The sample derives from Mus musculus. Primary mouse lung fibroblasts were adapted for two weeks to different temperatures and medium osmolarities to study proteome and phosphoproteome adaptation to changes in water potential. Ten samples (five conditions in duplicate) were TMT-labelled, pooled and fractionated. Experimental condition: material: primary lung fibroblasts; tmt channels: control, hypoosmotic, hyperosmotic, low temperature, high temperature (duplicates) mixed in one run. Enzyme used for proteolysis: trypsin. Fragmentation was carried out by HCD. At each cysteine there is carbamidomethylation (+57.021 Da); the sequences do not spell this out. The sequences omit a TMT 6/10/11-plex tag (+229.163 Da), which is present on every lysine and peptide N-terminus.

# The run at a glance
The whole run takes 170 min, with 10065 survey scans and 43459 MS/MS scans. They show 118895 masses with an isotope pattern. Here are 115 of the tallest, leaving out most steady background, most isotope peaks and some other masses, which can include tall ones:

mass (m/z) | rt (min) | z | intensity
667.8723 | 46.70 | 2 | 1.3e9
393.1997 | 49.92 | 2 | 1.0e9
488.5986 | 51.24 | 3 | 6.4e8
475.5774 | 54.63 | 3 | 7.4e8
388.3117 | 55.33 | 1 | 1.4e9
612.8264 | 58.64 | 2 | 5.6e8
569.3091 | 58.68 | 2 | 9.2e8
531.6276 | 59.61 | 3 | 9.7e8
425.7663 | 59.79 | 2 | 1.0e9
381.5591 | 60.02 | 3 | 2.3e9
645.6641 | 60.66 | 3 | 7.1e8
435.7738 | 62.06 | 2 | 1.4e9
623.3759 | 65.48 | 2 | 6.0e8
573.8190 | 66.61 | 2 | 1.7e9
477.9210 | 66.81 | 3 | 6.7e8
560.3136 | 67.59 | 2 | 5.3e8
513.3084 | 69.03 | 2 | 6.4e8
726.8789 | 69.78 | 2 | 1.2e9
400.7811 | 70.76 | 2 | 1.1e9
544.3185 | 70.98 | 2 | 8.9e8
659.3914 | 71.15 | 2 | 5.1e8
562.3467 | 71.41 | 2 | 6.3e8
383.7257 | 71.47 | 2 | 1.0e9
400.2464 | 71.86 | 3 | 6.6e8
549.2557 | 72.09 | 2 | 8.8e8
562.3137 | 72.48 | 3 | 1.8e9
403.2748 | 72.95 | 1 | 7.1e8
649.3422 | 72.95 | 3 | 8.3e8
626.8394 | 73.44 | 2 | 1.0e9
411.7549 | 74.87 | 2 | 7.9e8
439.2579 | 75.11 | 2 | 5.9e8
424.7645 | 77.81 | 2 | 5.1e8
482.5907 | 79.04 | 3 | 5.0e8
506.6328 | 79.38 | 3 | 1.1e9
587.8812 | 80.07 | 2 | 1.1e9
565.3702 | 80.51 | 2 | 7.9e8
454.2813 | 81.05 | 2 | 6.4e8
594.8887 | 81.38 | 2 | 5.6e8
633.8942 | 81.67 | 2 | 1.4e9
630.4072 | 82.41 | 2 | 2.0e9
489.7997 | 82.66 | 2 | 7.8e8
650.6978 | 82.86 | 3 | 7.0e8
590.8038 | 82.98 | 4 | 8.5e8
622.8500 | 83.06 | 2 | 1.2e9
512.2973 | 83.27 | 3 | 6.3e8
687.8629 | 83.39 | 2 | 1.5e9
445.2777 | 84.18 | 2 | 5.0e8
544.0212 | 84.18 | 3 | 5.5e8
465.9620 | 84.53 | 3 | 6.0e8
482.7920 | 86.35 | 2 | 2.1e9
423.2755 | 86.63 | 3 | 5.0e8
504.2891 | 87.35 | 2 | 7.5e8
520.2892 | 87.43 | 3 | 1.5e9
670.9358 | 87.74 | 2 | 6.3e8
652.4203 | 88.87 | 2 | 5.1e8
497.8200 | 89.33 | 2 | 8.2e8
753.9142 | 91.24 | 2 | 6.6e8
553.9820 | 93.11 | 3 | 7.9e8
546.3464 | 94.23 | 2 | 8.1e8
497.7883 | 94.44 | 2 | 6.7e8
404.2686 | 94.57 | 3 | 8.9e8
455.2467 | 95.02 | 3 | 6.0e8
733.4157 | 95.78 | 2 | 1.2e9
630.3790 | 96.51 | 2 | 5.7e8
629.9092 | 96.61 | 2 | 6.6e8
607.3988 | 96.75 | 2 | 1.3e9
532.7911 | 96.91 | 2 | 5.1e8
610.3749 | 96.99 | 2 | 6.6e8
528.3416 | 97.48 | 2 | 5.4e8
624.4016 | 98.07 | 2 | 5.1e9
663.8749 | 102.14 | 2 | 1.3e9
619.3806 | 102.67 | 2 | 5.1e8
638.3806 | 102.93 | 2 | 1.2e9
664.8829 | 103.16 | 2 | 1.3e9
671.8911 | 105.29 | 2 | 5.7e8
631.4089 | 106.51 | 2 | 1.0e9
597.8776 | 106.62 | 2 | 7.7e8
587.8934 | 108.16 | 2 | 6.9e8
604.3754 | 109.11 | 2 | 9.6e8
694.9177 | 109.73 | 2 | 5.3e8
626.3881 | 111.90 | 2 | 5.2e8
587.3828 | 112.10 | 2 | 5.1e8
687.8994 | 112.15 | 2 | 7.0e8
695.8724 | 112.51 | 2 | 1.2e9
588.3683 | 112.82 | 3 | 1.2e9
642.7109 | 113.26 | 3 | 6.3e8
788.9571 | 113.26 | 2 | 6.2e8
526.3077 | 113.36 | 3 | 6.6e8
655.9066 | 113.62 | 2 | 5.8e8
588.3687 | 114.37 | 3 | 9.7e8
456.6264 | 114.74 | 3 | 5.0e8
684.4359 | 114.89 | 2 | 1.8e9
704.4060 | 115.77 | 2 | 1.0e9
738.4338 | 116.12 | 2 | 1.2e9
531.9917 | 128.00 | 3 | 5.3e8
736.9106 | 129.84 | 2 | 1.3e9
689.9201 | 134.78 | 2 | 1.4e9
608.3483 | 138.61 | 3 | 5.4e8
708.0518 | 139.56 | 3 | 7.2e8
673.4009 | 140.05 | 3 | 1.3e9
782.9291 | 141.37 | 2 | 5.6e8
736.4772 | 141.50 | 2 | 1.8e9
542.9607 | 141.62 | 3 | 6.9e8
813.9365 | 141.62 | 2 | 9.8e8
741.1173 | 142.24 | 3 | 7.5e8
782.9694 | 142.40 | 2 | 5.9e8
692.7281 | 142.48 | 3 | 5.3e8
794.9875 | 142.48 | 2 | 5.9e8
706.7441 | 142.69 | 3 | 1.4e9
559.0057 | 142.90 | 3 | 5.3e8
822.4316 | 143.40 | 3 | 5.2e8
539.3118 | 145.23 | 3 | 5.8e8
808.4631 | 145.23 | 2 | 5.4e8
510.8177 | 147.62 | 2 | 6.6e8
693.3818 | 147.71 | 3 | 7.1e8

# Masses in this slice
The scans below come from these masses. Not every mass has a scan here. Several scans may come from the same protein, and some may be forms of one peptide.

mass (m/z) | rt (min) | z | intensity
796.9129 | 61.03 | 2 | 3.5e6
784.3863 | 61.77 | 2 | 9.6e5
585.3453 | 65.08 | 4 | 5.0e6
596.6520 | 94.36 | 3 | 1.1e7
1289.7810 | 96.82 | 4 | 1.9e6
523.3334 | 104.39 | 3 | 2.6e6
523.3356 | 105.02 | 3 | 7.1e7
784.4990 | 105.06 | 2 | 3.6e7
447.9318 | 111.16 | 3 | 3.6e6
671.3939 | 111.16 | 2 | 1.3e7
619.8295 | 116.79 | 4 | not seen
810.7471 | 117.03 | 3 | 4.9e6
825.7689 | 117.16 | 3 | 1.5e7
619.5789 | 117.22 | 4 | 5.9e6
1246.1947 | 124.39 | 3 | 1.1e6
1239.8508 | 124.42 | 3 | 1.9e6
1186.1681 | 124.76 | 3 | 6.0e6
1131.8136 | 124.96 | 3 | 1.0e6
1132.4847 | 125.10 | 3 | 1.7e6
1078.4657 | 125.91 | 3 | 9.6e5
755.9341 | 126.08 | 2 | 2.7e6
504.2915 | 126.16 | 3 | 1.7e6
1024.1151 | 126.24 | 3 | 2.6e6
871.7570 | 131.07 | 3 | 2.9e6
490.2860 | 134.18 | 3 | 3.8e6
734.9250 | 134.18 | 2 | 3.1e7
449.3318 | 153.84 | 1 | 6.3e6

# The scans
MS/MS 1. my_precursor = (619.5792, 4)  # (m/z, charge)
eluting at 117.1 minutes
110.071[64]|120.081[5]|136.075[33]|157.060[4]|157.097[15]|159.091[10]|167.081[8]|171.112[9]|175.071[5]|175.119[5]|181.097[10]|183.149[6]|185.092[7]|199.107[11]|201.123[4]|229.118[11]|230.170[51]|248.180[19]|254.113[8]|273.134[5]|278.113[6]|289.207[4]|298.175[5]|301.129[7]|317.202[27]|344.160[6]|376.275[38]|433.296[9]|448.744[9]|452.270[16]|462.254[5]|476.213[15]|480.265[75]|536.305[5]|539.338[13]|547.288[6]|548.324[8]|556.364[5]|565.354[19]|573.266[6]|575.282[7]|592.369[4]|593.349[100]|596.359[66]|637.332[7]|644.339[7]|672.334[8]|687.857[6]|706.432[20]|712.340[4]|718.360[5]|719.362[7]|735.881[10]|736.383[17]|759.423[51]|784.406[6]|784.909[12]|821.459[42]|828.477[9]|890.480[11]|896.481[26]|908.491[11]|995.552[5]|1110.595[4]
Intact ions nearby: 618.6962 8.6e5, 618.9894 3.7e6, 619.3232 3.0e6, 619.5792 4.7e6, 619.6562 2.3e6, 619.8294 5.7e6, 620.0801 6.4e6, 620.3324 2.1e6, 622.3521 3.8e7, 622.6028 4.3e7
Fragment annotation: 376.275 [y1 +K]; 539.338 [y2 +Y]; 596.359 [y3 +G]; 759.423 [y4 +Y]; 896.481 [y5 +H]; 448.744 [y5++]; 995.552 [y6 +V]; 735.881 [y10++]; 784.406 [y11++ +P]; 317.202 [b1 +S]; 480.265 [b2 +Y]; 593.349 [b3 +L]; 706.432 [b4 +I]; 821.459 [b5 +D]; 908.491 [b6 +S]; 462.254 [b2-H2O]; 890.480 [b6-H2O]; 289.207 [a1]; 452.270 [a2]; 565.354 [a3]; 157.097 [int(SP-CO)]; 167.081 [int(SP-H2O)]; 171.112 [int(PT-CO)]; 181.097 [int(PT-H2O)]; 185.092 [int(SP)]; 199.107 [int(PT)]; 201.123 [int(ID-CO)]; 229.118 [int(ID)]; 273.134 [int(HY-CO)]; 278.113 [int(YN)]; 301.129 [int(HY)]; 476.213 [int(PTYN)]; 573.266 [int(PPTYN)]; 575.282 [int(PTYNV)]; 672.334 [int(PPTYNV)]; 712.340 [int(PTYNVH)]; 110.071 [imm H]; 136.075 [imm Y]; 230.170 [intact tag]
Sequence: SYLIDSPPTYNVHYGYK
ID confidence: near certain, 99%

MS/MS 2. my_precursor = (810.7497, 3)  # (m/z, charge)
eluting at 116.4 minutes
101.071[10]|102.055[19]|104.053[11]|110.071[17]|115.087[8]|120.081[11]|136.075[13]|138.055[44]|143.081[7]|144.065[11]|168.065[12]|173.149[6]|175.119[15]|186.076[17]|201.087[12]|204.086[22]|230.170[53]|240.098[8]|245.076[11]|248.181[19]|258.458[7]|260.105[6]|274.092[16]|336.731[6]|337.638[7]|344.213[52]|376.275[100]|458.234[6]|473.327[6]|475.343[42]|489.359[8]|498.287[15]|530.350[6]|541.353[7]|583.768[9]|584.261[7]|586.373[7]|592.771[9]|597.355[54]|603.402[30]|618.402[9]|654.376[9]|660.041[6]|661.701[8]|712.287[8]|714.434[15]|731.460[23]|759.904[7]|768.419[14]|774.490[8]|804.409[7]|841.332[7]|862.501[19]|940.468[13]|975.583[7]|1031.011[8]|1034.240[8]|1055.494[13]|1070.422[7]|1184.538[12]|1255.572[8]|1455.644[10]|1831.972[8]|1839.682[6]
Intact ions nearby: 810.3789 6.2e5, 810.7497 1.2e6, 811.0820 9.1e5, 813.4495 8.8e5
Fragment annotation: 376.275 [y1 +K]; 475.343 [y2 +V]; 603.402 [y3 +Q]; 731.460 [y4 +Q]; 862.501 [y5 +M]; 975.583 [y6 +L]; 344.213 [b1 +N]; 498.287 [b3 +PG]; 597.355 [b4 +V]; 654.376 [b5 +G]; 768.419 [b6 +N]; 940.468 [b8 +GD]; 1055.494 [b9 +D]; 1184.538 [b10 +E]; 1255.572 [b11 +A]; 1455.644 [b13 +AE]; 586.373 [y3-NH3]; 714.434 [y4-NH3]; 115.087 [int(AA-CO)]; 143.081 [int(AA)]; 201.087 [int(EA)]; 245.076 [int(DE)]; 260.105 [int(MQ)]; 101.071 [imm Q]; 102.055 [imm E]; 104.053 [imm M]; 230.170 [intact tag]
Sequence: NPGVGNGDDEAAELMQQVK
ID confidence: near certain, 99%

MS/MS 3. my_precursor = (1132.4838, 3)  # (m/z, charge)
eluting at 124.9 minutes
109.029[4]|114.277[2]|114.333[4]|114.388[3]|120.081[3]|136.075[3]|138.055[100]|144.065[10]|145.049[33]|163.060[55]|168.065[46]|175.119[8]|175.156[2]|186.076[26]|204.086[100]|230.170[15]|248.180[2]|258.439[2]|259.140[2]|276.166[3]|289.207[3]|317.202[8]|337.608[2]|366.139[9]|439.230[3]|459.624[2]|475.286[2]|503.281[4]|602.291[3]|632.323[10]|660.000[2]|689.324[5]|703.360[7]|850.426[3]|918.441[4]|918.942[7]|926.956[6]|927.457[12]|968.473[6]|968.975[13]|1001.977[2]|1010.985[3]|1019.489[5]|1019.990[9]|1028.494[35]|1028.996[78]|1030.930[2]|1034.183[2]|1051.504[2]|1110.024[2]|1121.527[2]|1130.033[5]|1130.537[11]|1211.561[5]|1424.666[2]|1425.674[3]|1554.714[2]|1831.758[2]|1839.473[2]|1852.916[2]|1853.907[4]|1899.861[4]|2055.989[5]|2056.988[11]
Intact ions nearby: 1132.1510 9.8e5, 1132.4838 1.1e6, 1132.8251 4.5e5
Fragment annotation: 175.119 [y1 +R]; 276.166 [y2 +T]; 439.230 [y3 +Y]; 602.291 [y4 +Y]; 689.324 [y5 +S]; 317.202 [b1 +S]; 503.281 [b2 +W]; 632.323 [b3 +E]; 703.360 [b4 +A]; 850.426 [b5 +F]; 1051.504 [b7 +SN]; 259.140 [y2-NH3]; 289.207 [a1]; 475.286 [a2]; 138.055 [ox HexNAc fragment]; 144.065 [ox HexNAc fragment]; 168.065 [ox HexNAc-2H2O]; 186.076 [ox HexNAc-H2O]; 204.086 [ox HexNAc]; 366.139 [ox HexHexNAc]; 926.956 [Y0++]; 1028.494 [Y1++]; 1130.033 [Y2++]; 1852.916 [Y0]; 2055.989 [Y1]; 120.081 [imm F]; 136.075 [imm Y]; 230.170 [intact tag]; 927.457 [Y0++ 13C]; 1028.996 [Y1++ 13C]; 1130.537 [Y2++ 13C]; 1853.907 [Y0 13C]; 2056.988 [Y1 13C]
Sequence: SWEAFSN(+1540.53)LSYYTR at M+2
ID confidence: very likely, 90%

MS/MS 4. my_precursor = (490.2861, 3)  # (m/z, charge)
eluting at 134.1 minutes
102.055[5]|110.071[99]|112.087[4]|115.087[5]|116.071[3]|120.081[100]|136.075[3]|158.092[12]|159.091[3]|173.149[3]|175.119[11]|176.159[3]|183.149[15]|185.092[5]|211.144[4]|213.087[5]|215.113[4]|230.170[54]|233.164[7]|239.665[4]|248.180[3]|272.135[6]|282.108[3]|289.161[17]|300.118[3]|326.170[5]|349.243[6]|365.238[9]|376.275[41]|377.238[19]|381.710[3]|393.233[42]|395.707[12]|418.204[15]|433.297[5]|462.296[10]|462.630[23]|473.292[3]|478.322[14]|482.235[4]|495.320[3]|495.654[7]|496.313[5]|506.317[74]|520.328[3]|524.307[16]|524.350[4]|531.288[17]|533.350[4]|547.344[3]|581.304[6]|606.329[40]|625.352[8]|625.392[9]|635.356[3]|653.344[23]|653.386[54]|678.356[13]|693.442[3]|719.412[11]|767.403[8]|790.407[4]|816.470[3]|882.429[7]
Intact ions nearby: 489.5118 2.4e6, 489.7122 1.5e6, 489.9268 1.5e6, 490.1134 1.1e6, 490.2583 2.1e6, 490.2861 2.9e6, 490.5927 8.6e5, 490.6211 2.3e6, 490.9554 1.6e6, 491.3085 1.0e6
Fragment annotation: 376.275 [y1 +K]; 606.329 [y3 +DD]; 719.412 [y4 +L]; 816.470 [y5 +P]; 393.233 [b1 +Y]; 506.317 [b2 +I]; 653.386 [b3 +F]; 473.292 [y2-H2O]; 365.238 [a1]; 478.322 [a2]; 625.392 [a3]; 183.149 [int(PL-CO)]; 211.144 [int(PL)]; 326.170 [int(PLD)]; 120.081 [imm F]; 136.075 [imm Y]; 230.170 [intact tag]
Sequence: YIFPLDDK
ID confidence: very likely, 90%

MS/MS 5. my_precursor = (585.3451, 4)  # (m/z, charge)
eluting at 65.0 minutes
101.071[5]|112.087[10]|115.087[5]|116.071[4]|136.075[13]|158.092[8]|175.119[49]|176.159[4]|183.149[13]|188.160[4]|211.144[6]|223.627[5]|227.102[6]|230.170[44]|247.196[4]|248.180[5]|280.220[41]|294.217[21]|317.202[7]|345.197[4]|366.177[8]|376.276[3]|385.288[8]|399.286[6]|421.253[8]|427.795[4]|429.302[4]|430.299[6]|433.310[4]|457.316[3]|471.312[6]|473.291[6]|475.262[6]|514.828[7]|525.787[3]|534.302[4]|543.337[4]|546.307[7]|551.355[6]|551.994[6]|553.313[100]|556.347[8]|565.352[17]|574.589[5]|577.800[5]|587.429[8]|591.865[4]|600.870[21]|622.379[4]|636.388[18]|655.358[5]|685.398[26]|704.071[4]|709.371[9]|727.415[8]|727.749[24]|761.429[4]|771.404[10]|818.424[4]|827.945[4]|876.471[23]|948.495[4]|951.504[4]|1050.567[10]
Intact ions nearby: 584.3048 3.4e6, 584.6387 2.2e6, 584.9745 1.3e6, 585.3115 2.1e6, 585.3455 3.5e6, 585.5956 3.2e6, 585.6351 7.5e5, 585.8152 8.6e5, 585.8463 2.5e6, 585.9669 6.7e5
Fragment annotation: 175.119 [y1 +R]; 475.262 [y4 +ATQ]; 685.398 [y6 +PI]; 421.253 [y7++ +R]; 534.302 [y9++ +PQ(+0.98)]; 771.404 [y15++]; 827.945 [y16++ +L]; 876.471 [y17++ +P]; 587.429 [b1 +K]; 294.217 [b1++]; 399.286 [b3++ +PL]; 427.795 [b4++ +G]; 471.312 [b5++ +S]; 514.828 [b6++ +S]; 565.352 [b7++ +T]; 600.870 [b8++ +A]; 636.388 [b9++ +A]; 551.994 [b12+++ +PQ(+0.98)R]; 158.092 [y1-NH3]; 1050.567 [y9-NH3]; 525.787 [y9-NH3++]; 556.347 [b7-H2O++]; 591.865 [b8-H2O++]; 101.071 [imm Q]; 112.087 [imm R-NH3]; 230.170 [intact tag]
Sequence: KPLGSSTAAPQ(+0.98)RPIATQR
ID confidence: near certain, 98%

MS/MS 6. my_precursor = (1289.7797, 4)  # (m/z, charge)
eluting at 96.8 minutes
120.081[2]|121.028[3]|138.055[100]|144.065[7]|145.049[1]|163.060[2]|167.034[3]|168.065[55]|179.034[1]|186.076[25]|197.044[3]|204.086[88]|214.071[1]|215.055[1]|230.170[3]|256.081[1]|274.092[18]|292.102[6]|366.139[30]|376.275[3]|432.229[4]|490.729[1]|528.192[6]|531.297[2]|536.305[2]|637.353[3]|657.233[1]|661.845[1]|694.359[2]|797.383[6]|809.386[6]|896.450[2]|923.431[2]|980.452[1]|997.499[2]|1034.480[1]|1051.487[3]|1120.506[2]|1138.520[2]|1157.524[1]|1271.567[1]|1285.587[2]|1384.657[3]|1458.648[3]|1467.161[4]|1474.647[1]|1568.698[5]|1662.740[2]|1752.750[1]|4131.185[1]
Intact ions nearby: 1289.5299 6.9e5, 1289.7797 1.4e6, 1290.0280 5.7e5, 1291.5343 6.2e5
Fragment annotation: 376.275 [y1 +K]; 536.305 [y2 +C]; 637.353 [y3 +T]; 797.383 [y4 +C]; 896.450 [y5 +V]; 997.499 [y6 +T]; 1157.524 [y7 +C]; 1271.567 [y8 +N]; 432.229 [b2 +SD]; 531.297 [b3 +V]; 694.359 [b4 +Y]; 809.386 [b5 +D]; 923.431 [b6 +N]; 980.452 [b7 +G]; 1051.487 [b8 +A]; 1138.520 [b9 +S]; 1285.587 [b10 +F]; 1384.657 [b11 +V]; 1662.740 [b13 +YD]; 138.055 [ox HexNAc fragment]; 144.065 [ox HexNAc fragment]; 168.065 [ox HexNAc-2H2O]; 186.076 [ox HexNAc-H2O]; 204.086 [ox HexNAc]; 366.139 [ox HexHexNAc]; 528.192 [ox Hex2HexNAc]; 1467.161 [Y0++]; 1568.698 [Y1++]; 120.081 [imm F]; 230.170 [intact tag]
Sequence: SDVYDNGASFVYDNCTVCTCK plus an N-glycan near 2223 Da; its composition is open
ID confidence: very likely, 90%

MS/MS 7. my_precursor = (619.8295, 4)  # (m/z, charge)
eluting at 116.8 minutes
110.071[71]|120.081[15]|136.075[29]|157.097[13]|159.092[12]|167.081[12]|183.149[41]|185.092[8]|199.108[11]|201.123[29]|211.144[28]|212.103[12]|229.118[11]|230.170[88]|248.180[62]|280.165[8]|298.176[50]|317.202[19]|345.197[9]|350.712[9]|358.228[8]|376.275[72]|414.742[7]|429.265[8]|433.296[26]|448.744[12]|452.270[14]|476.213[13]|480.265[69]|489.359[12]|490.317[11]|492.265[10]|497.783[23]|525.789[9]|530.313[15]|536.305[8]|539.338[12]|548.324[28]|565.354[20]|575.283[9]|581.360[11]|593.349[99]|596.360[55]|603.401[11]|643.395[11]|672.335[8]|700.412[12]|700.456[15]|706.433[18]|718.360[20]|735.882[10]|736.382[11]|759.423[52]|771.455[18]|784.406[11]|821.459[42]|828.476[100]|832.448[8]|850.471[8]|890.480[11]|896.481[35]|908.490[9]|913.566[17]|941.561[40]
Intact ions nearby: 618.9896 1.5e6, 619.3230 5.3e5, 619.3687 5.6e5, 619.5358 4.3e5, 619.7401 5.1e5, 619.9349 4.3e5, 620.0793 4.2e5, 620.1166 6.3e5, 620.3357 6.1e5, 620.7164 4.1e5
Fragment annotation: 376.275 [y1 +K]; 539.338 [y2 +Y]; 596.360 [y3 +G]; 759.423 [y4 +Y]; 896.481 [y5 +H]; 448.744 [y5++]; 735.882 [y10++]; 784.406 [y11++ +P]; 317.202 [b1 +S]; 480.265 [b2 +Y]; 593.349 [b3 +L]; 706.433 [b4 +I]; 821.459 [b5 +D]; 908.490 [b6 +S]; 890.480 [b6-H2O]; 452.270 [a2]; 565.354 [a3]; 157.097 [int(SP-CO)]; 167.081 [int(SP-H2O)]; 185.092 [int(SP)]; 199.108 [int(PT)]; 201.123 [int(ID-CO)]; 229.118 [int(ID)]; 476.213 [int(PTYN)]; 575.283 [int(PTYNV)]; 672.335 [int(PPTYNV)]; 110.071 [imm H]; 136.075 [imm Y]; 230.170 [intact tag]; 736.382 [y10++ 13C]
Sequence: SYLIDSPPTYNVHYGYK at M+1
ID confidence: near certain, 99%

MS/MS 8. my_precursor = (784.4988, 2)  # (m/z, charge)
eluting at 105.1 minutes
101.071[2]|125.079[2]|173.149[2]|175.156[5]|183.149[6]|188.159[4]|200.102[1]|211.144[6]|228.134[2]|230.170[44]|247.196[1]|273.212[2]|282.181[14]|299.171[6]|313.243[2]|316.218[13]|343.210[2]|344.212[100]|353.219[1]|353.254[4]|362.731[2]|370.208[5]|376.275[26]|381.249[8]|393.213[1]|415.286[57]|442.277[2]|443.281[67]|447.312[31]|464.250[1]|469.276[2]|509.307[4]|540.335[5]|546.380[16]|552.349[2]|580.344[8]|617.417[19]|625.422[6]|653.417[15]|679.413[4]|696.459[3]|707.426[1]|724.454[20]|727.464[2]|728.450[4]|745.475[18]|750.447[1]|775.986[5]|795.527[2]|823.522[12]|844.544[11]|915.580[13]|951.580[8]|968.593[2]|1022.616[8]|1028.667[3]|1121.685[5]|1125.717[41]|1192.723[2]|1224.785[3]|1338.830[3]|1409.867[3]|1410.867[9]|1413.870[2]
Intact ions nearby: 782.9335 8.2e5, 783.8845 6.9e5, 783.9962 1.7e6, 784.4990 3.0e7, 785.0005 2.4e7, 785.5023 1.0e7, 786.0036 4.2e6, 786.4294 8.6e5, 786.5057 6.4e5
Fragment annotation: 376.275 [y1 +K]; 447.312 [y2 +A]; 546.380 [y3 +V]; 617.417 [y4 +A]; 745.475 [y5 +Q]; 844.544 [y6 +V]; 915.580 [y7 +A]; 1028.667 [y8 +I]; 1125.717 [y9 +P]; 1224.785 [y10 +V]; 344.212 [b1 +N]; 443.281 [b2 +V]; 540.335 [b3 +P]; 653.417 [b4 +I]; 724.454 [b5 +A]; 823.522 [b6 +V]; 951.580 [b7 +Q]; 1022.616 [b8 +A]; 1121.685 [b9 +V]; 1192.723 [b10 +A]; 728.450 [y5-NH3]; 707.426 [b5-NH3]; 316.218 [a1]; 415.286 [a2]; 625.422 [a4]; 696.459 [a5]; 795.527 [a6]; 775.986 [precursor-NH3++]; 183.149 [int(PI-CO)]; 200.102 [int(QA)]; 211.144 [int(PI)]; 228.134 [int(VQ)]; 282.181 [int(PIA)]; 299.171 [int(AVQ)]; 370.208 [int(AVQA)]; 381.249 [int(VPIA)]; 509.307 [int(PIAVQ)]; 580.344 [int(PIAVQA)]; 101.071 [imm Q]; 230.170 [intact tag]
Sequence: NVPIAVQAVAK
ID confidence: near certain, 99%

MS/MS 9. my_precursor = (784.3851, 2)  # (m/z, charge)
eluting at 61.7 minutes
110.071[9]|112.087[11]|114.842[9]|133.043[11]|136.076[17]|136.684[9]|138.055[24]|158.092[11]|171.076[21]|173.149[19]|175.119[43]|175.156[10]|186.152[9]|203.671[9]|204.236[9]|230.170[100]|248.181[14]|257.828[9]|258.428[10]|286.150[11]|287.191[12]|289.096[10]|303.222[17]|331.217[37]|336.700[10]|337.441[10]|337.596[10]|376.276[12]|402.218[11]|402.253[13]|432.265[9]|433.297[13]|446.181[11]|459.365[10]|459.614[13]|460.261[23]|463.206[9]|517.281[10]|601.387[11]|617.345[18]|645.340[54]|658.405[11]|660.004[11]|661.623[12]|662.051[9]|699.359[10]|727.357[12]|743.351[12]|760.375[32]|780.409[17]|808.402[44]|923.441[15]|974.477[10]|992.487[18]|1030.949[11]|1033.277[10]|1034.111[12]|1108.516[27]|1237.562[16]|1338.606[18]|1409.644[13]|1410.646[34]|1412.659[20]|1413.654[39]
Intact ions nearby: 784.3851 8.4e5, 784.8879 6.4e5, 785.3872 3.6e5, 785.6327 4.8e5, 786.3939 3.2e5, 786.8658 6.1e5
Fragment annotation: 175.119 [y1 +R]; 463.206 [y3 +CQ]; 760.375 [y6 +PSI]; 923.441 [y7 +Y]; 1108.516 [y9 +GQ]; 1237.562 [y10 +E]; 331.217 [b1 +T]; 460.261 [b2 +E]; 517.281 [b3 +G]; 645.340 [b4 +Q]; 808.402 [b5 +Y]; 992.487 [b7 +PS]; 158.092 [y1-NH3]; 286.150 [y2-NH3]; 446.181 [y3-NH3]; 743.351 [y6-NH3]; 974.477 [b7-H2O]; 303.222 [a1]; 432.265 [a2]; 617.345 [a4]; 780.409 [a5]; 112.087 [imm R-NH3]; 133.043 [imm C(cam)]; 136.076 [imm Y]; 230.170 [intact tag]
Sequence: TEGQYPSICQR
ID confidence: very likely, 90%

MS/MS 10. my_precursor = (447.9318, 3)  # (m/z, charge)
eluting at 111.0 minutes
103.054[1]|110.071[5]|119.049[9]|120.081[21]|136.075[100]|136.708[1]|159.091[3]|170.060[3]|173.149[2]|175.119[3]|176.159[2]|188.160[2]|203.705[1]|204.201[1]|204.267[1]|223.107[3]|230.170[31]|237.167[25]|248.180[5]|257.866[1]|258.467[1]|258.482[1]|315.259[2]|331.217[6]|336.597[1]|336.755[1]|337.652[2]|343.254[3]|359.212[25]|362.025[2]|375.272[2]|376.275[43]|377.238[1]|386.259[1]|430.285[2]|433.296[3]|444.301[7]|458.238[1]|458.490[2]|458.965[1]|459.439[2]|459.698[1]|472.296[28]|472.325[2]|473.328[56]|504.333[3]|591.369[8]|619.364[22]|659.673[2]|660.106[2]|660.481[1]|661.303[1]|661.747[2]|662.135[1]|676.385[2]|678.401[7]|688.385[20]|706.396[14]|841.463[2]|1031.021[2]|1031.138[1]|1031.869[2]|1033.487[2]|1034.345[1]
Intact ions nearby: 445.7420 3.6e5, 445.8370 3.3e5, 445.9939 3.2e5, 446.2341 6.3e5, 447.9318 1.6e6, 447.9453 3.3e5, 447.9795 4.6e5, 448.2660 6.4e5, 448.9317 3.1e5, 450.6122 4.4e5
Fragment annotation: 376.275 [y1 +K]; 473.328 [y2 +P]; 237.167 [y2++]; 359.212 [b1 +E]; 472.296 [b2 +L]; 619.364 [b3 +F]; 706.396 [b4 +S]; 688.385 [b4-H2O]; 331.217 [a1]; 444.301 [a2]; 591.369 [a3]; 678.401 [a4]; 120.081 [imm F]; 136.075 [imm Y]; 230.170 [intact tag]
Sequence: ELFSYPK
ID confidence: very likely, 95%

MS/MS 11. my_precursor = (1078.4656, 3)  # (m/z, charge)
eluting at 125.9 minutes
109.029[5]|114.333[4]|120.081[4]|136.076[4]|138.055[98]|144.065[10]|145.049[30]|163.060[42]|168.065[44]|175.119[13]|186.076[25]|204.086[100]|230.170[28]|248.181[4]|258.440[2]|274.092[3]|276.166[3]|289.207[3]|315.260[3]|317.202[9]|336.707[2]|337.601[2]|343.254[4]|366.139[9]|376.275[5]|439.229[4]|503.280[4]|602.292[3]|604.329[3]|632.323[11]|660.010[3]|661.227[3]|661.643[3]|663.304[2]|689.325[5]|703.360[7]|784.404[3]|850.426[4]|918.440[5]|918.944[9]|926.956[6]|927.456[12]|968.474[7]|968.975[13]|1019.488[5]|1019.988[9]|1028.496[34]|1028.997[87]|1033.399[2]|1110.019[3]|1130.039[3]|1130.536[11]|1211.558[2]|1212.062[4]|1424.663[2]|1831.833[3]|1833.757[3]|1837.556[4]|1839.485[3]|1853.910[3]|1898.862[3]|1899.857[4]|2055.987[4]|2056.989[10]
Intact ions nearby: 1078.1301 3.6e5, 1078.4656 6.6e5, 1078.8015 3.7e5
Fragment annotation: 175.119 [y1 +R]; 276.166 [y2 +T]; 439.229 [y3 +Y]; 602.292 [y4 +Y]; 689.325 [y5 +S]; 317.202 [b1 +S]; 503.280 [b2 +W]; 632.323 [b3 +E]; 703.360 [b4 +A]; 850.426 [b5 +F]; 784.404 [y6-H2O]; 289.207 [a1]; 604.329 [a3]; 138.055 [ox HexNAc fragment]; 144.065 [ox HexNAc fragment]; 168.065 [ox HexNAc-2H2O]; 186.076 [ox HexNAc-H2O]; 204.086 [ox HexNAc]; 366.139 [ox HexHexNAc]; 926.956 [Y0++]; 1028.496 [Y1++]; 1130.039 [Y2++]; 2055.987 [Y1]; 120.081 [imm F]; 136.076 [imm Y]; 230.170 [intact tag]; 927.456 [Y0++ 13C]; 1028.997 [Y1++ 13C]; 1130.536 [Y2++ 13C]; 2056.989 [Y1 13C]
Sequence: SWEAFSN(+1378.48)LSYYTR at M+2
ID confidence: very likely, 90%

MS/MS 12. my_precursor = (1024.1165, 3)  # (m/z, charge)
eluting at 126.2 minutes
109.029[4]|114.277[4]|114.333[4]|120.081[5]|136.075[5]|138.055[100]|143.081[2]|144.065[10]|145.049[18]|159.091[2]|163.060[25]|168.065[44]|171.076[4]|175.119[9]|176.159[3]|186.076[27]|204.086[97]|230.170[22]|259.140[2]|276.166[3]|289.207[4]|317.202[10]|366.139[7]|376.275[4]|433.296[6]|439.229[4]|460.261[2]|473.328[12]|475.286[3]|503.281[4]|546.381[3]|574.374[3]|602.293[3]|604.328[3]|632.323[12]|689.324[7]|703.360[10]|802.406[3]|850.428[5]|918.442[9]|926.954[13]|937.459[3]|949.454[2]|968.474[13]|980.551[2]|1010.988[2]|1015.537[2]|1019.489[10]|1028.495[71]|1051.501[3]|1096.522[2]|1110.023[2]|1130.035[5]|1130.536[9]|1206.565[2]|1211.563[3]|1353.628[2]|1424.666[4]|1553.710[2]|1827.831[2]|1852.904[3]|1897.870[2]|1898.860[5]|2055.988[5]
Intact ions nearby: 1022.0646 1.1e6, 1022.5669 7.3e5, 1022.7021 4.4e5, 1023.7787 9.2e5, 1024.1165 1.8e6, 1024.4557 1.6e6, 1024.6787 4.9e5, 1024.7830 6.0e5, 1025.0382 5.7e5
Fragment annotation: 175.119 [y1 +R]; 276.166 [y2 +T]; 439.229 [y3 +Y]; 602.293 [y4 +Y]; 689.324 [y5 +S]; 802.406 [y6 +L]; 317.202 [b1 +S]; 503.281 [b2 +W]; 632.323 [b3 +E]; 703.360 [b4 +A]; 850.428 [b5 +F]; 937.459 [b6 +S]; 1051.501 [b7 +N]; 259.140 [y2-NH3]; 289.207 [a1]; 475.286 [a2]; 604.328 [a3]; 138.055 [ox HexNAc fragment]; 144.065 [ox HexNAc fragment]; 168.065 [ox HexNAc-2H2O]; 186.076 [ox HexNAc-H2O]; 204.086 [ox HexNAc]; 366.139 [ox HexHexNAc]; 926.954 [Y0++]; 1028.495 [Y1++]; 1130.035 [Y2++]; 1852.904 [Y0]; 2055.988 [Y1]; 120.081 [imm F]; 136.075 [imm Y]; 159.091 [imm W]; 230.170 [intact tag]; 1130.536 [Y2++ 13C]
Sequence: SWEAFSN(+1216.42)LSYYTR at M+1
ID confidence: very likely, 90%

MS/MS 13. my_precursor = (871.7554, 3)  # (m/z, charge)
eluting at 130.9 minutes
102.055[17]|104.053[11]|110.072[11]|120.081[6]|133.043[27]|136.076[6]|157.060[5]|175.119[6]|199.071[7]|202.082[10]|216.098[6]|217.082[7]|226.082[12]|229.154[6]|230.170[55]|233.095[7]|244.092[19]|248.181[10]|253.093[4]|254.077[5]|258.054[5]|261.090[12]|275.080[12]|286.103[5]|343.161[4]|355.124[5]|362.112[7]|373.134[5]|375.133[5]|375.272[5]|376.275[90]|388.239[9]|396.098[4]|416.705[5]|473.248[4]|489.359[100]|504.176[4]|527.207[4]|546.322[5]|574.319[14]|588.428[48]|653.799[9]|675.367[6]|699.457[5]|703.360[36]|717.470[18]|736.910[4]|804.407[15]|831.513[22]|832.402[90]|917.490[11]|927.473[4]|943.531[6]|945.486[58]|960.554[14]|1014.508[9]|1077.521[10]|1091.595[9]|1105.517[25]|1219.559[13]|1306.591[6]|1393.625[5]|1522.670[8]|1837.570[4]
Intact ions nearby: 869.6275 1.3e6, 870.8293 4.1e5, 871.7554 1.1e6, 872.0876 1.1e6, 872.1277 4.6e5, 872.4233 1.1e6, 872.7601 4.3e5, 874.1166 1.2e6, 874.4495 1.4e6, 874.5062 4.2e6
Fragment annotation: 376.275 [y1 +K]; 489.359 [y2 +L]; 588.428 [y3 +V]; 717.470 [y4 +E]; 831.513 [y5 +N]; 960.554 [y6 +E]; 1091.595 [y7 +M]; 388.239 [b2 +GT]; 574.319 [b3 +W]; 703.360 [b4 +E]; 832.402 [b5 +E]; 945.486 [b6 +L]; 1105.517 [b7 +C]; 1219.559 [b8 +N]; 1306.591 [b9 +S]; 1393.625 [b10 +S]; 1522.670 [b11 +E]; 699.457 [y4-H2O]; 943.531 [y6-NH3]; 927.473 [b6-H2O]; 546.322 [a3]; 675.367 [a4]; 804.407 [a5]; 917.490 [a6]; 1077.521 [a7]; 199.071 [int(SE-H2O)]; 202.082 [int(NS)]; 216.098 [int(EN-CO)]; 217.082 [int(SE)]; 226.082 [int(EN-H2O)]; 233.095 [int(EM-CO)]; 244.092 [int(EN)]; 261.090 [int(EM)]; 275.080 [int(CN)]; 343.161 [int(NEV)]; 355.124 [int(ENE-H2O)]; 362.112 [int(CNS)]; 373.134 [int(ENE)]; 375.133 [int(MEN)]; 504.176 [int(EMEN)]; 102.055 [imm E]; 104.053 [imm M]; 133.043 [imm C(cam)]; 230.170 [intact tag]
Sequence: GTWEELCNSSEMENEVLK
ID confidence: near certain, 99%

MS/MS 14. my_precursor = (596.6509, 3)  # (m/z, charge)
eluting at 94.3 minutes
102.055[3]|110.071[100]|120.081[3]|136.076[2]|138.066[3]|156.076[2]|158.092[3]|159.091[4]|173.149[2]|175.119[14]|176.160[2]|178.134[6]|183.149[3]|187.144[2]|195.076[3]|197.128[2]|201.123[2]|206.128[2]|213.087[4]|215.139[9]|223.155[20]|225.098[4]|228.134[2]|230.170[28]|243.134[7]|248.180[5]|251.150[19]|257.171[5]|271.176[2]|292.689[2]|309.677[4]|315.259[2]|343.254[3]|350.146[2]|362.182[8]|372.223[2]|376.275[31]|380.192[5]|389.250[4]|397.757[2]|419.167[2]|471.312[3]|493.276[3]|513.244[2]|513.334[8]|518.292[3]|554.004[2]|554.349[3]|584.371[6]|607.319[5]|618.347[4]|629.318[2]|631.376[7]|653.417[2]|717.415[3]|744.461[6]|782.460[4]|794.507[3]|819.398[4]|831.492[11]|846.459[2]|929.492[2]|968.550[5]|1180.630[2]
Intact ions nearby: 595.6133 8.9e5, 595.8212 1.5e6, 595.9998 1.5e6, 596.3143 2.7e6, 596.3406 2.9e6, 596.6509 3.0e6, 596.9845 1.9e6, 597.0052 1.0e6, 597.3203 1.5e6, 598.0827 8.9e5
Fragment annotation: nothing assigned
Sequence: not identified
A peptide near this m/z would explain some peaks: LQM(+15.99)VEM(+15.99)PLAHK (3+, m/z 596.34): 376.275 [y1]; 471.312 [b2]; 513.334 [y2]; 584.371 [y3]; 618.347 [b3]; 717.415 [b4]; 794.507 [y5]; 846.459 [b5]

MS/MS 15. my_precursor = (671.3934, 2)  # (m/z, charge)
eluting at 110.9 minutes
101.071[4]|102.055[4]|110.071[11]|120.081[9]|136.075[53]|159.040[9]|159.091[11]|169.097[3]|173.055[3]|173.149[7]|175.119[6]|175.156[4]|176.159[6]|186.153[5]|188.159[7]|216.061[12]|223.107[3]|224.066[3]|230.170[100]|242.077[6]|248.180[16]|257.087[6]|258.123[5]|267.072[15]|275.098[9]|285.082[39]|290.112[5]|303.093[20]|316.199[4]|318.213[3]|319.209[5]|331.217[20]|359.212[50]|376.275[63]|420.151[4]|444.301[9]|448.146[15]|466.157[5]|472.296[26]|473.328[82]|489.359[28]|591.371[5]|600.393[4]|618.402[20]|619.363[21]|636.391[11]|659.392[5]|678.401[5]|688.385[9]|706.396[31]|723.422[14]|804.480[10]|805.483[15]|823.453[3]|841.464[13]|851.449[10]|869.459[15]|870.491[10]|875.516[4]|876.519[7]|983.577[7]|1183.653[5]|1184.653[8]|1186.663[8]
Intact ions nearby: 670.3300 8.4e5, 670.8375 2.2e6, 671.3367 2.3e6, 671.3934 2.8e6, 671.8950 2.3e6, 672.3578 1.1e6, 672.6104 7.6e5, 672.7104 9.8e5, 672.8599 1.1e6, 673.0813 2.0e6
Same neutral mass as scan 10, in a different charge state and at about the same time. The peaks in common include scan 10's b1, b2, b3, b4, y1 and y2.
Fragment annotation: 376.275 [y1 +K]; 473.328 [y2 +P]; 636.391 [y3 +Y]; 723.422 [y4 +S]; 870.491 [y5 +F]; 983.577 [y6 +L]; 359.212 [b1 +E]; 472.296 [b2 +L]; 619.363 [b3 +F]; 706.396 [b4 +S]; 869.459 [b5 +Y]; 688.385 [b4-H2O]; 851.449 [b5-H2O]; 331.217 [a1]; 444.301 [a2]; 591.371 [a3]; 678.401 [a4]; 841.464 [a5]; 102.055 [imm E]; 120.081 [imm F]; 136.075 [imm Y]; 230.170 [intact tag]
Sequence: ELFSYPK
ID confidence: near certain, 99%

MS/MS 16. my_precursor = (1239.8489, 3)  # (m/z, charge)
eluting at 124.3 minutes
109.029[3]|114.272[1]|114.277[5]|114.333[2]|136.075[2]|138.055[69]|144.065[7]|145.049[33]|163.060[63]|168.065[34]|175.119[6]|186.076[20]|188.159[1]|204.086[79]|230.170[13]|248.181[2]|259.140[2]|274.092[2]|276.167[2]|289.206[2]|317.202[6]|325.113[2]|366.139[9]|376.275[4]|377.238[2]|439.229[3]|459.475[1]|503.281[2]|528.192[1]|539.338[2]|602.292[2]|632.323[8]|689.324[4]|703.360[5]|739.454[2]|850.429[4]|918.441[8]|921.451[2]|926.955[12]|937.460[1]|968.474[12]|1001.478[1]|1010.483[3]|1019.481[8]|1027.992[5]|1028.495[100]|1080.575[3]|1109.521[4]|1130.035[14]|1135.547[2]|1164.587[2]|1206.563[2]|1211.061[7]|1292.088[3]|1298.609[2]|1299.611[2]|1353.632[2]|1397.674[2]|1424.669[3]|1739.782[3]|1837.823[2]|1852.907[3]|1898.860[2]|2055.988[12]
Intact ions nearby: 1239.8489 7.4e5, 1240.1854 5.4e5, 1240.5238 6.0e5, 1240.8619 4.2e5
Fragment annotation: 175.119 [y1 +R]; 276.167 [y2 +T]; 439.229 [y3 +Y]; 602.292 [y4 +Y]; 689.324 [y5 +S]; 317.202 [b1 +S]; 503.281 [b2 +W]; 632.323 [b3 +E]; 703.360 [b4 +A]; 850.429 [b5 +F]; 937.460 [b6 +S]; 1164.587 [b8 +NL]; 259.140 [y2-NH3]; 289.206 [a1]; 138.055 [ox HexNAc fragment]; 144.065 [ox HexNAc fragment]; 168.065 [ox HexNAc-2H2O]; 186.076 [ox HexNAc-H2O]; 204.086 [ox HexNAc]; 366.139 [ox HexHexNAc]; 528.192 [ox Hex2HexNAc]; 926.955 [Y0++]; 1028.495 [Y1++]; 1130.035 [Y2++]; 1211.061 [Y3++]; 1292.088 [Y4++]; 1852.907 [Y0]; 2055.988 [Y1]; 136.075 [imm Y]; 230.170 [intact tag]
Sequence: SWEAFSN(+1864.63)LSYYTR
ID confidence: very likely, 90%

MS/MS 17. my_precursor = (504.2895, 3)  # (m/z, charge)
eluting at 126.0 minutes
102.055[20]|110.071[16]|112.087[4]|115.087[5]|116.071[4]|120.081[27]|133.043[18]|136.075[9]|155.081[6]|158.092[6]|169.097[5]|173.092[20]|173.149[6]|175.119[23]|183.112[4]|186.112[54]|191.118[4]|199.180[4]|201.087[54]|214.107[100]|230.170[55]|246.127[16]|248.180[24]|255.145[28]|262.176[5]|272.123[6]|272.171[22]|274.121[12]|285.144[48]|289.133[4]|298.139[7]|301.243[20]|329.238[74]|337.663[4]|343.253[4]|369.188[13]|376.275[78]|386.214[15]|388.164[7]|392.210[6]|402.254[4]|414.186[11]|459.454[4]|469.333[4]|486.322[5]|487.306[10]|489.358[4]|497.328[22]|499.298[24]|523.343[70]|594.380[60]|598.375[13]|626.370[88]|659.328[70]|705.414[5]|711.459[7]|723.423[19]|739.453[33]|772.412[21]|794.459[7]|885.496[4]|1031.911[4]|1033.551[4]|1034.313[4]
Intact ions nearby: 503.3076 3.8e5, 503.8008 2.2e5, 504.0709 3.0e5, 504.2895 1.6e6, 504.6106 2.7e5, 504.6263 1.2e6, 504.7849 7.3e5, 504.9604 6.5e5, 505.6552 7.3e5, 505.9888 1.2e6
Fragment annotation: 175.119 [y1 +R]; 272.171 [y2 +P]; 386.214 [y3 +N]; 499.298 [y4 +L]; 659.328 [y5 +C]; 772.412 [y6 +I]; 885.496 [y7 +L]; 329.238 [b1 +V]; 497.328 [b3 +PA]; 626.370 [b4 +E]; 739.453 [b5 +L]; 158.092 [y1-NH3]; 255.145 [y2-NH3]; 369.188 [y3-NH3]; 301.243 [a1]; 469.333 [a3]; 598.375 [a4]; 711.459 [a5]; 298.139 [int(PAE)]; 388.164 [int(CLN)]; 102.055 [imm E]; 112.087 [imm R-NH3]; 133.043 [imm C(cam)]; 230.170 [intact tag]
Sequence: VPAELICLNPR
ID confidence: near certain, 99%

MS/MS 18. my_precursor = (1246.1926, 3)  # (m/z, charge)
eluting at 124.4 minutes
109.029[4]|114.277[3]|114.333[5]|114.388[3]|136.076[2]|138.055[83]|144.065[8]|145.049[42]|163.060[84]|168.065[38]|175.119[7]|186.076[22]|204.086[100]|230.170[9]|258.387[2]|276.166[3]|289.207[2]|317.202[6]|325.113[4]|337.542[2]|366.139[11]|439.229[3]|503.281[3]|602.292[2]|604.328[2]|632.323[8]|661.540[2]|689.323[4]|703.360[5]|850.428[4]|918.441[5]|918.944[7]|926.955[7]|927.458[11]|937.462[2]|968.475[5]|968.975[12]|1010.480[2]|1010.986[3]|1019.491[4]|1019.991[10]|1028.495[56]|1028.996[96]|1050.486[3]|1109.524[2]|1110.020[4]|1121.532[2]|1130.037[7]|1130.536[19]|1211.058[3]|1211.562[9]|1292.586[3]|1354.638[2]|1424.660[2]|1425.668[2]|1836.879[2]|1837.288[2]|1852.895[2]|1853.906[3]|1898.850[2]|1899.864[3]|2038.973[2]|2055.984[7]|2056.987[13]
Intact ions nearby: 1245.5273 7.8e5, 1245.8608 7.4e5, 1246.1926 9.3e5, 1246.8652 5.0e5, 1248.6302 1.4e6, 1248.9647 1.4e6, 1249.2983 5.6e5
Fragment annotation: 175.119 [y1 +R]; 276.166 [y2 +T]; 439.229 [y3 +Y]; 602.292 [y4 +Y]; 689.323 [y5 +S]; 317.202 [b1 +S]; 503.281 [b2 +W]; 632.323 [b3 +E]; 703.360 [b4 +A]; 850.428 [b5 +F]; 937.462 [b6 +S]; 289.207 [a1]; 604.328 [a3]; 138.055 [ox HexNAc fragment]; 144.065 [ox HexNAc fragment]; 168.065 [ox HexNAc-2H2O]; 186.076 [ox HexNAc-H2O]; 204.086 [ox HexNAc]; 366.139 [ox HexHexNAc]; 926.955 [Y0++]; 1028.495 [Y1++]; 1130.037 [Y2++]; 1211.058 [Y3++]; 1852.895 [Y0]; 2055.984 [Y1]; 136.076 [imm Y]; 230.170 [intact tag]; 927.458 [Y0++ 13C]; 1028.996 [Y1++ 13C]; 1211.562 [Y3++ 13C]; 1853.906 [Y0 13C]; 2056.987 [Y1 13C]
Sequence: SWEAFSNLSYYTR with an N-glycan of about 1882 Da, composition not settled, taking the precursor as the M+2 isotope peak
ID confidence: very likely, 90%

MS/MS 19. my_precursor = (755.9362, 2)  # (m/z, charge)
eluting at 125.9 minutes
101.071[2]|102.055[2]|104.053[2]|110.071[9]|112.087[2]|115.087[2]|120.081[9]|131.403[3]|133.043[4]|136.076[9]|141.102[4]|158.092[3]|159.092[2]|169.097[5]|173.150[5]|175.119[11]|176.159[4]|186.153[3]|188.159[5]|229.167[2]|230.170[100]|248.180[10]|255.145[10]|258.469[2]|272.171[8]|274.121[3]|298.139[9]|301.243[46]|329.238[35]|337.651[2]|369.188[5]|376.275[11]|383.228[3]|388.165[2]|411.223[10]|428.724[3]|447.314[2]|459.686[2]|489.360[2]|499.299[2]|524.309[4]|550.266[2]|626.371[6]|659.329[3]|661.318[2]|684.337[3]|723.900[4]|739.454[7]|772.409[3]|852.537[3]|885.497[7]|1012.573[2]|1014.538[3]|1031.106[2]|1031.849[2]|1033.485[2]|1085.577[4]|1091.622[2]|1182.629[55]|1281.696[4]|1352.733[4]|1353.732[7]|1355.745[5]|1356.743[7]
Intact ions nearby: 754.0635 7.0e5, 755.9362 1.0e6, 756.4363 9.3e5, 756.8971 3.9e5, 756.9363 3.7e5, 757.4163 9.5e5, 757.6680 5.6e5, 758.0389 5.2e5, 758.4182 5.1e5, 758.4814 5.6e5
The same neutral mass as scan 17, in a different charge state and at about the same time. Shared peaks include that scan's b4, b5, y1, y2, y4, y5, y6 and y7.
Fragment annotation: 175.119 [y1 +R]; 272.171 [y2 +P]; 499.299 [y4 +LN]; 659.329 [y5 +C]; 772.409 [y6 +I]; 885.497 [y7 +L]; 1014.538 [y8 +E]; 1085.577 [y9 +A]; 1182.629 [y10 +P]; 329.238 [b1 +V]; 626.371 [b4 +PAE]; 739.454 [b5 +L]; 852.537 [b6 +I]; 1012.573 [b7 +C]; 158.092 [y1-NH3]; 255.145 [y2-NH3]; 369.188 [y3-NH3]; 301.243 [a1]; 141.102 [int(PA-CO)]; 169.097 [int(PA)]; 274.121 [int(IC)]; 298.139 [int(PAE)]; 388.165 [int(CLN)]; 411.223 [int(PAEL)]; 524.309 [int(PAELI)]; 684.337 [int(PAELIC)]; 102.055 [imm E]; 112.087 [imm R-NH3]; 133.043 [imm C(cam)]; 230.170 [intact tag]
Sequence: VPAELICLNPR
ID confidence: near certain, 99%

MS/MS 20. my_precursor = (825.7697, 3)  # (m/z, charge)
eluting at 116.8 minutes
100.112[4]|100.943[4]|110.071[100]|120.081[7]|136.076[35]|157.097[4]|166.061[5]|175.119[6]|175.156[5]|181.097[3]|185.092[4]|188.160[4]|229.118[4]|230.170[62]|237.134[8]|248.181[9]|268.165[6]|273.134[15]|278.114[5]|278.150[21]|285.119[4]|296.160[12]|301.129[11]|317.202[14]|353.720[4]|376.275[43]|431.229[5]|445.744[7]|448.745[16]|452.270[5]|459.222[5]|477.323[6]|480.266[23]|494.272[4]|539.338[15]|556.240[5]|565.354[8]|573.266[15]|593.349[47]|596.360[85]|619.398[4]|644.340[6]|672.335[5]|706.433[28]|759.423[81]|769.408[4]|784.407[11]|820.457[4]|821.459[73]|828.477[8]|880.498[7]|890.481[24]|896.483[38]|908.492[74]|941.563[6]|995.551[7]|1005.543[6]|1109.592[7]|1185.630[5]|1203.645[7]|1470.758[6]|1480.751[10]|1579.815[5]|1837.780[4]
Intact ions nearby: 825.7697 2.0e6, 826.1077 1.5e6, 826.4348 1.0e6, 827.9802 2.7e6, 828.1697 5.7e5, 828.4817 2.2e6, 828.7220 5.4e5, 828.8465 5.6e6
Same neutral mass as scan 1, in a different charge state and at about the same time. The peaks in common include that scan's y1, y2, y3, y4, y5, y5++, y6 and y11++.
Fragment annotation: 376.275 [y1 +K]; 539.338 [y2 +Y]; 596.360 [y3 +G]; 759.423 [y4 +Y]; 896.483 [y5 +H]; 448.745 [y5++]; 995.551 [y6 +V]; 1109.592 [y7 +N]; 1470.758 [y10 +PTY]; 784.407 [y11++ +P]; 317.202 [b1 +S]; 480.266 [b2 +Y]; 593.349 [b3 +L]; 706.433 [b4 +I]; 821.459 [b5 +D]; 908.492 [b6 +S]; 1005.543 [b7 +P]; 1203.645 [b9 +PT]; 1480.751 [b11 +YN]; 1579.815 [b12 +V]; 890.481 [b6-H2O]; 1185.630 [b9-H2O]; 452.270 [a2]; 565.354 [a3]; 880.498 [a6]; 157.097 [int(SP-CO)]; 185.092 [int(SP)]; 229.118 [int(ID)]; 237.134 [int(VH)]; 273.134 [int(HY-CO)]; 278.114 [int(YN)]; 278.150 [int(PPT-H2O)]; 296.160 [int(PPT)]; 301.129 [int(HY)]; 459.222 [int(PPTY)]; 573.266 [int(PPTYN)]; 672.335 [int(PPTYNV)]; 110.071 [imm H]; 136.076 [imm Y]; 230.170 [intact tag]
Sequence: SYLIDSPPTYNVHYGYK
ID confidence: near certain, 99%

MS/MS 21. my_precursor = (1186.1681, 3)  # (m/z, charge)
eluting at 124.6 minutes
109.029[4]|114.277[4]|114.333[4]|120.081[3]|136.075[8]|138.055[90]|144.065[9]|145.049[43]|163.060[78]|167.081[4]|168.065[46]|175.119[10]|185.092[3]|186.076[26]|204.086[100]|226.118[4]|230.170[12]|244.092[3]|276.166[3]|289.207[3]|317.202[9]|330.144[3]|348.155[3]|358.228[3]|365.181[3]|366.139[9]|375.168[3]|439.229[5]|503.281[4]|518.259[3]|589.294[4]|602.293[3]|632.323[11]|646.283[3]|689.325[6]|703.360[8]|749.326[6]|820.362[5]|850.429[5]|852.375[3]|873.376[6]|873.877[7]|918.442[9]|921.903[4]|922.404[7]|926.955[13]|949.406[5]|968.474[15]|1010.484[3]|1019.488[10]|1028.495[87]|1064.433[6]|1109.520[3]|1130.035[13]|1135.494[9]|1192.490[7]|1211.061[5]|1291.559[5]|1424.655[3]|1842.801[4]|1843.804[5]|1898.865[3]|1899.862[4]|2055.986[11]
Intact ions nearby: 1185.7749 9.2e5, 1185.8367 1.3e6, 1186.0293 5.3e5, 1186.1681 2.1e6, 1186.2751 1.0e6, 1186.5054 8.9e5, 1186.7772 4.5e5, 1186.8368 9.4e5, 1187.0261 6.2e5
Fragment annotation: 175.119 [y1 +R]; 276.166 [y2 +T]; 439.229 [y3 +Y]; 602.293 [y4 +Y]; 689.325 [y5 +S]; 317.202 [b1 +S]; 503.281 [b2 +W]; 632.323 [b3 +E]; 703.360 [b4 +A]; 850.429 [b5 +F]; 289.207 [a1]; 138.055 [ox HexNAc fragment]; 144.065 [ox HexNAc fragment]; 168.065 [ox HexNAc-2H2O]; 186.076 [ox HexNAc-H2O]; 204.086 [ox HexNAc]; 366.139 [ox HexHexNAc]; 926.955 [Y0++]; 1028.495 [Y1++]; 1130.035 [Y2++]; 1211.061 [Y3++]; 2055.986 [Y1]; 330.144 [int(EAF-H2O)]; 348.155 [int(EAF)]; 120.081 [imm F]; 136.075 [imm Y]; 230.170 [intact tag]
Sequence: SWEAFSN(+1702.58)LSYYTR at M+1
ID confidence: very likely, 90%

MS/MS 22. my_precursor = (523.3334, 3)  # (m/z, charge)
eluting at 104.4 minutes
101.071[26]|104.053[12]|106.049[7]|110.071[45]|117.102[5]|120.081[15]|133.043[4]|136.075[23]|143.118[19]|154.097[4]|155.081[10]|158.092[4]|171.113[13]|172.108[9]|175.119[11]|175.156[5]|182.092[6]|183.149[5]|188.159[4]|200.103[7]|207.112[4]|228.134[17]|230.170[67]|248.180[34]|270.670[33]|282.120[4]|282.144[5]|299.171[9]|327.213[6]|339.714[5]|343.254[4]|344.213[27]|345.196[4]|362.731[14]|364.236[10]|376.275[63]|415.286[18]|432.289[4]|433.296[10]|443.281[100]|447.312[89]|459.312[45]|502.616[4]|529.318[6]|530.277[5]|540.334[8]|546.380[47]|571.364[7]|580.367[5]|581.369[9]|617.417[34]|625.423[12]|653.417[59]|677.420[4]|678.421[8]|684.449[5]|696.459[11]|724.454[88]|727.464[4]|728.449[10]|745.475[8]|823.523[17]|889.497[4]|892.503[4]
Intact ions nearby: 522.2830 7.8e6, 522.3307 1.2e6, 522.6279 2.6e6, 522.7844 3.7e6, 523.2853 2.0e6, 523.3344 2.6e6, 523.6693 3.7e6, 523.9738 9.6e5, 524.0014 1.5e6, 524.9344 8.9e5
The same neutral mass as scan 8, at another charge. The peaks in common include scan 8's b4, b5, b6, y1, y2, y3, y4 and y5.
Fragment annotation: 376.275 [y1 +K]; 447.312 [y2 +A]; 546.380 [y3 +V]; 617.417 [y4 +A]; 745.475 [y5 +Q]; 344.213 [b1 +N]; 443.281 [b2 +V]; 540.334 [b3 +P]; 653.417 [b4 +I]; 724.454 [b5 +A]; 823.523 [b6 +V]; 728.449 [y5-NH3]; 415.286 [a2]; 625.423 [a4]; 696.459 [a5]; 143.118 [int(AV-CO)]; 171.113 [int(AV)]; 172.108 [int(QA-CO)]; 200.103 [int(QA)]; 228.134 [int(VQ)]; 299.171 [int(AVQ)]; 101.071 [imm Q]; 230.170 [intact tag]
Sequence: NVPIAVQAVAK
ID confidence: near certain, 99%

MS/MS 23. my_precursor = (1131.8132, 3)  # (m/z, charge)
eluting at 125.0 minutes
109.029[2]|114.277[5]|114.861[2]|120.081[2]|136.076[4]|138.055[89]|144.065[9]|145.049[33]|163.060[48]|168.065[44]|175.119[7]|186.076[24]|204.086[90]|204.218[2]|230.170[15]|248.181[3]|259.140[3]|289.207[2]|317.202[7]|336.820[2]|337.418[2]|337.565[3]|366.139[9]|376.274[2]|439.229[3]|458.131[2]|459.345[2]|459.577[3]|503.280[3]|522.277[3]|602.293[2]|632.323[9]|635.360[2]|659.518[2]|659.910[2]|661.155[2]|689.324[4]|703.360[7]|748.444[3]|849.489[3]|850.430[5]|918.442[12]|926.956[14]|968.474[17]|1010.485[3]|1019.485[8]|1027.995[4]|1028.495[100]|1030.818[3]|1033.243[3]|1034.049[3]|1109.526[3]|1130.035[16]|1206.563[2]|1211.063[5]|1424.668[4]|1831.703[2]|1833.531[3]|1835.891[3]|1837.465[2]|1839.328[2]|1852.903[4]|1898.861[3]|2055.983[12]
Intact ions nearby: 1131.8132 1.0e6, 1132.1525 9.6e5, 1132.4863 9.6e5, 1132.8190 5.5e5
Fragment annotation: 175.119 [y1 +R]; 439.229 [y3 +YT]; 602.293 [y4 +Y]; 689.324 [y5 +S]; 317.202 [b1 +S]; 503.280 [b2 +W]; 632.323 [b3 +E]; 703.360 [b4 +A]; 850.430 [b5 +F]; 259.140 [y2-NH3]; 289.207 [a1]; 138.055 [ox HexNAc fragment]; 144.065 [ox HexNAc fragment]; 168.065 [ox HexNAc-2H2O]; 186.076 [ox HexNAc-H2O]; 204.086 [ox HexNAc]; 366.139 [ox HexHexNAc]; 926.956 [Y0++]; 1028.495 [Y1++]; 1130.035 [Y2++]; 1211.063 [Y3++]; 1852.903 [Y0]; 2055.983 [Y1]; 120.081 [imm F]; 136.076 [imm Y]; 230.170 [intact tag]
Sequence: SWEAFSN(+1540.53)LSYYTR
ID confidence: very likely, 90%

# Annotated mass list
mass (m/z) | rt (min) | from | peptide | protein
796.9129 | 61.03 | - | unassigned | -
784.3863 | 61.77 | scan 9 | TEGQYPSICQR | Parp4
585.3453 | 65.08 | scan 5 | KPLGSSTAAPQ(+0.98)RPIATQR | Mapre1
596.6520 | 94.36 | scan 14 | unassigned | -
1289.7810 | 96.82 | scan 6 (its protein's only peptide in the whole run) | SDVYDNGASFVYDNCTVCTCK carrying about 2223 Da of N-glycan of unsettled composition | Bmper (rests on one peptide)
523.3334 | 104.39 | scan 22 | NVPIAVQAVAK | Ptgs2
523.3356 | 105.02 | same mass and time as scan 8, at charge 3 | NVPIAVQAVAK | Ptgs2
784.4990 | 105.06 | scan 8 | NVPIAVQAVAK | Ptgs2
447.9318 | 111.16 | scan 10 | ELFSYPK | Parp4
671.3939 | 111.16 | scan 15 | ELFSYPK | Parp4
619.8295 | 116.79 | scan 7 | SYLIDSPPTYNVHYGYK at M+1 | Ptgs2
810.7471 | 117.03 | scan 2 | NPGVGNGDDEAAELMQQVK | Mapre1
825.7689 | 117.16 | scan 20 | SYLIDSPPTYNVHYGYK | Ptgs2
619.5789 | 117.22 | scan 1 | SYLIDSPPTYNVHYGYK | Ptgs2
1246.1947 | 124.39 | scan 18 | SWEAFSNLSYYTR, glycosylated (about 1882 Da of glycan, composition uncertain), taking the precursor as the M+2 isotope peak | Ptgs2
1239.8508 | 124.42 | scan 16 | SWEAFSN(+1864.63)LSYYTR | Ptgs2
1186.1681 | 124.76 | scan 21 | SWEAFSN(+1702.58)LSYYTR at M+1 | Ptgs2
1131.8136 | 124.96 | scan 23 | SWEAFSN(+1540.53)LSYYTR | Ptgs2
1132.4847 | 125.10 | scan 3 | SWEAFSN(+1540.53)LSYYTR at M+2 | Ptgs2
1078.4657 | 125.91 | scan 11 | SWEAFSN(+1378.48)LSYYTR at M+2 | Ptgs2
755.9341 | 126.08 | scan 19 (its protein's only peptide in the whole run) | VPAELICLNPR | Wdr46 (rests on one peptide)
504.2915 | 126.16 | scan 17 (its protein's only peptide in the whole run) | VPAELICLNPR | Wdr46 (rests on one peptide)
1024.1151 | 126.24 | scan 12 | SWEAFSN(+1216.42)LSYYTR at M+1 | Ptgs2
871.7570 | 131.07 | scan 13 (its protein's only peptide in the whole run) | GTWEELCNSSEMENEVLK | Acsl3 (rests on one peptide)
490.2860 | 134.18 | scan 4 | YIFPLDDK | Parp4
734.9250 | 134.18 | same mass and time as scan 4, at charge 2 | YIFPLDDK | Parp4
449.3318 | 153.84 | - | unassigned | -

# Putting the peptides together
- Scans 1, 3, 7, 8, 11, 12, 16, 18, 20, 21, 22 and 23: 3 peptides of Prostaglandin G/H synthase 2 (Ptgs2, Q05769). These scans cover residues 107-136 and 425-435 of its 604 residues.
- Scans 2 and 5: 2 peptides of Microtubule-associated protein RP/EB family member 1 (Mapre1, Q61166). These scans cover residues 151-168 and 183-201 of its 268 residues.
- Scans 4, 9, 10 and 15: 3 peptides of Protein mono-ADP-ribosyltransferase PARP4 (Parp4, E9PYK3). These scans cover residues 650-657, 916-922 and 1925-1935 of its 1969 residues.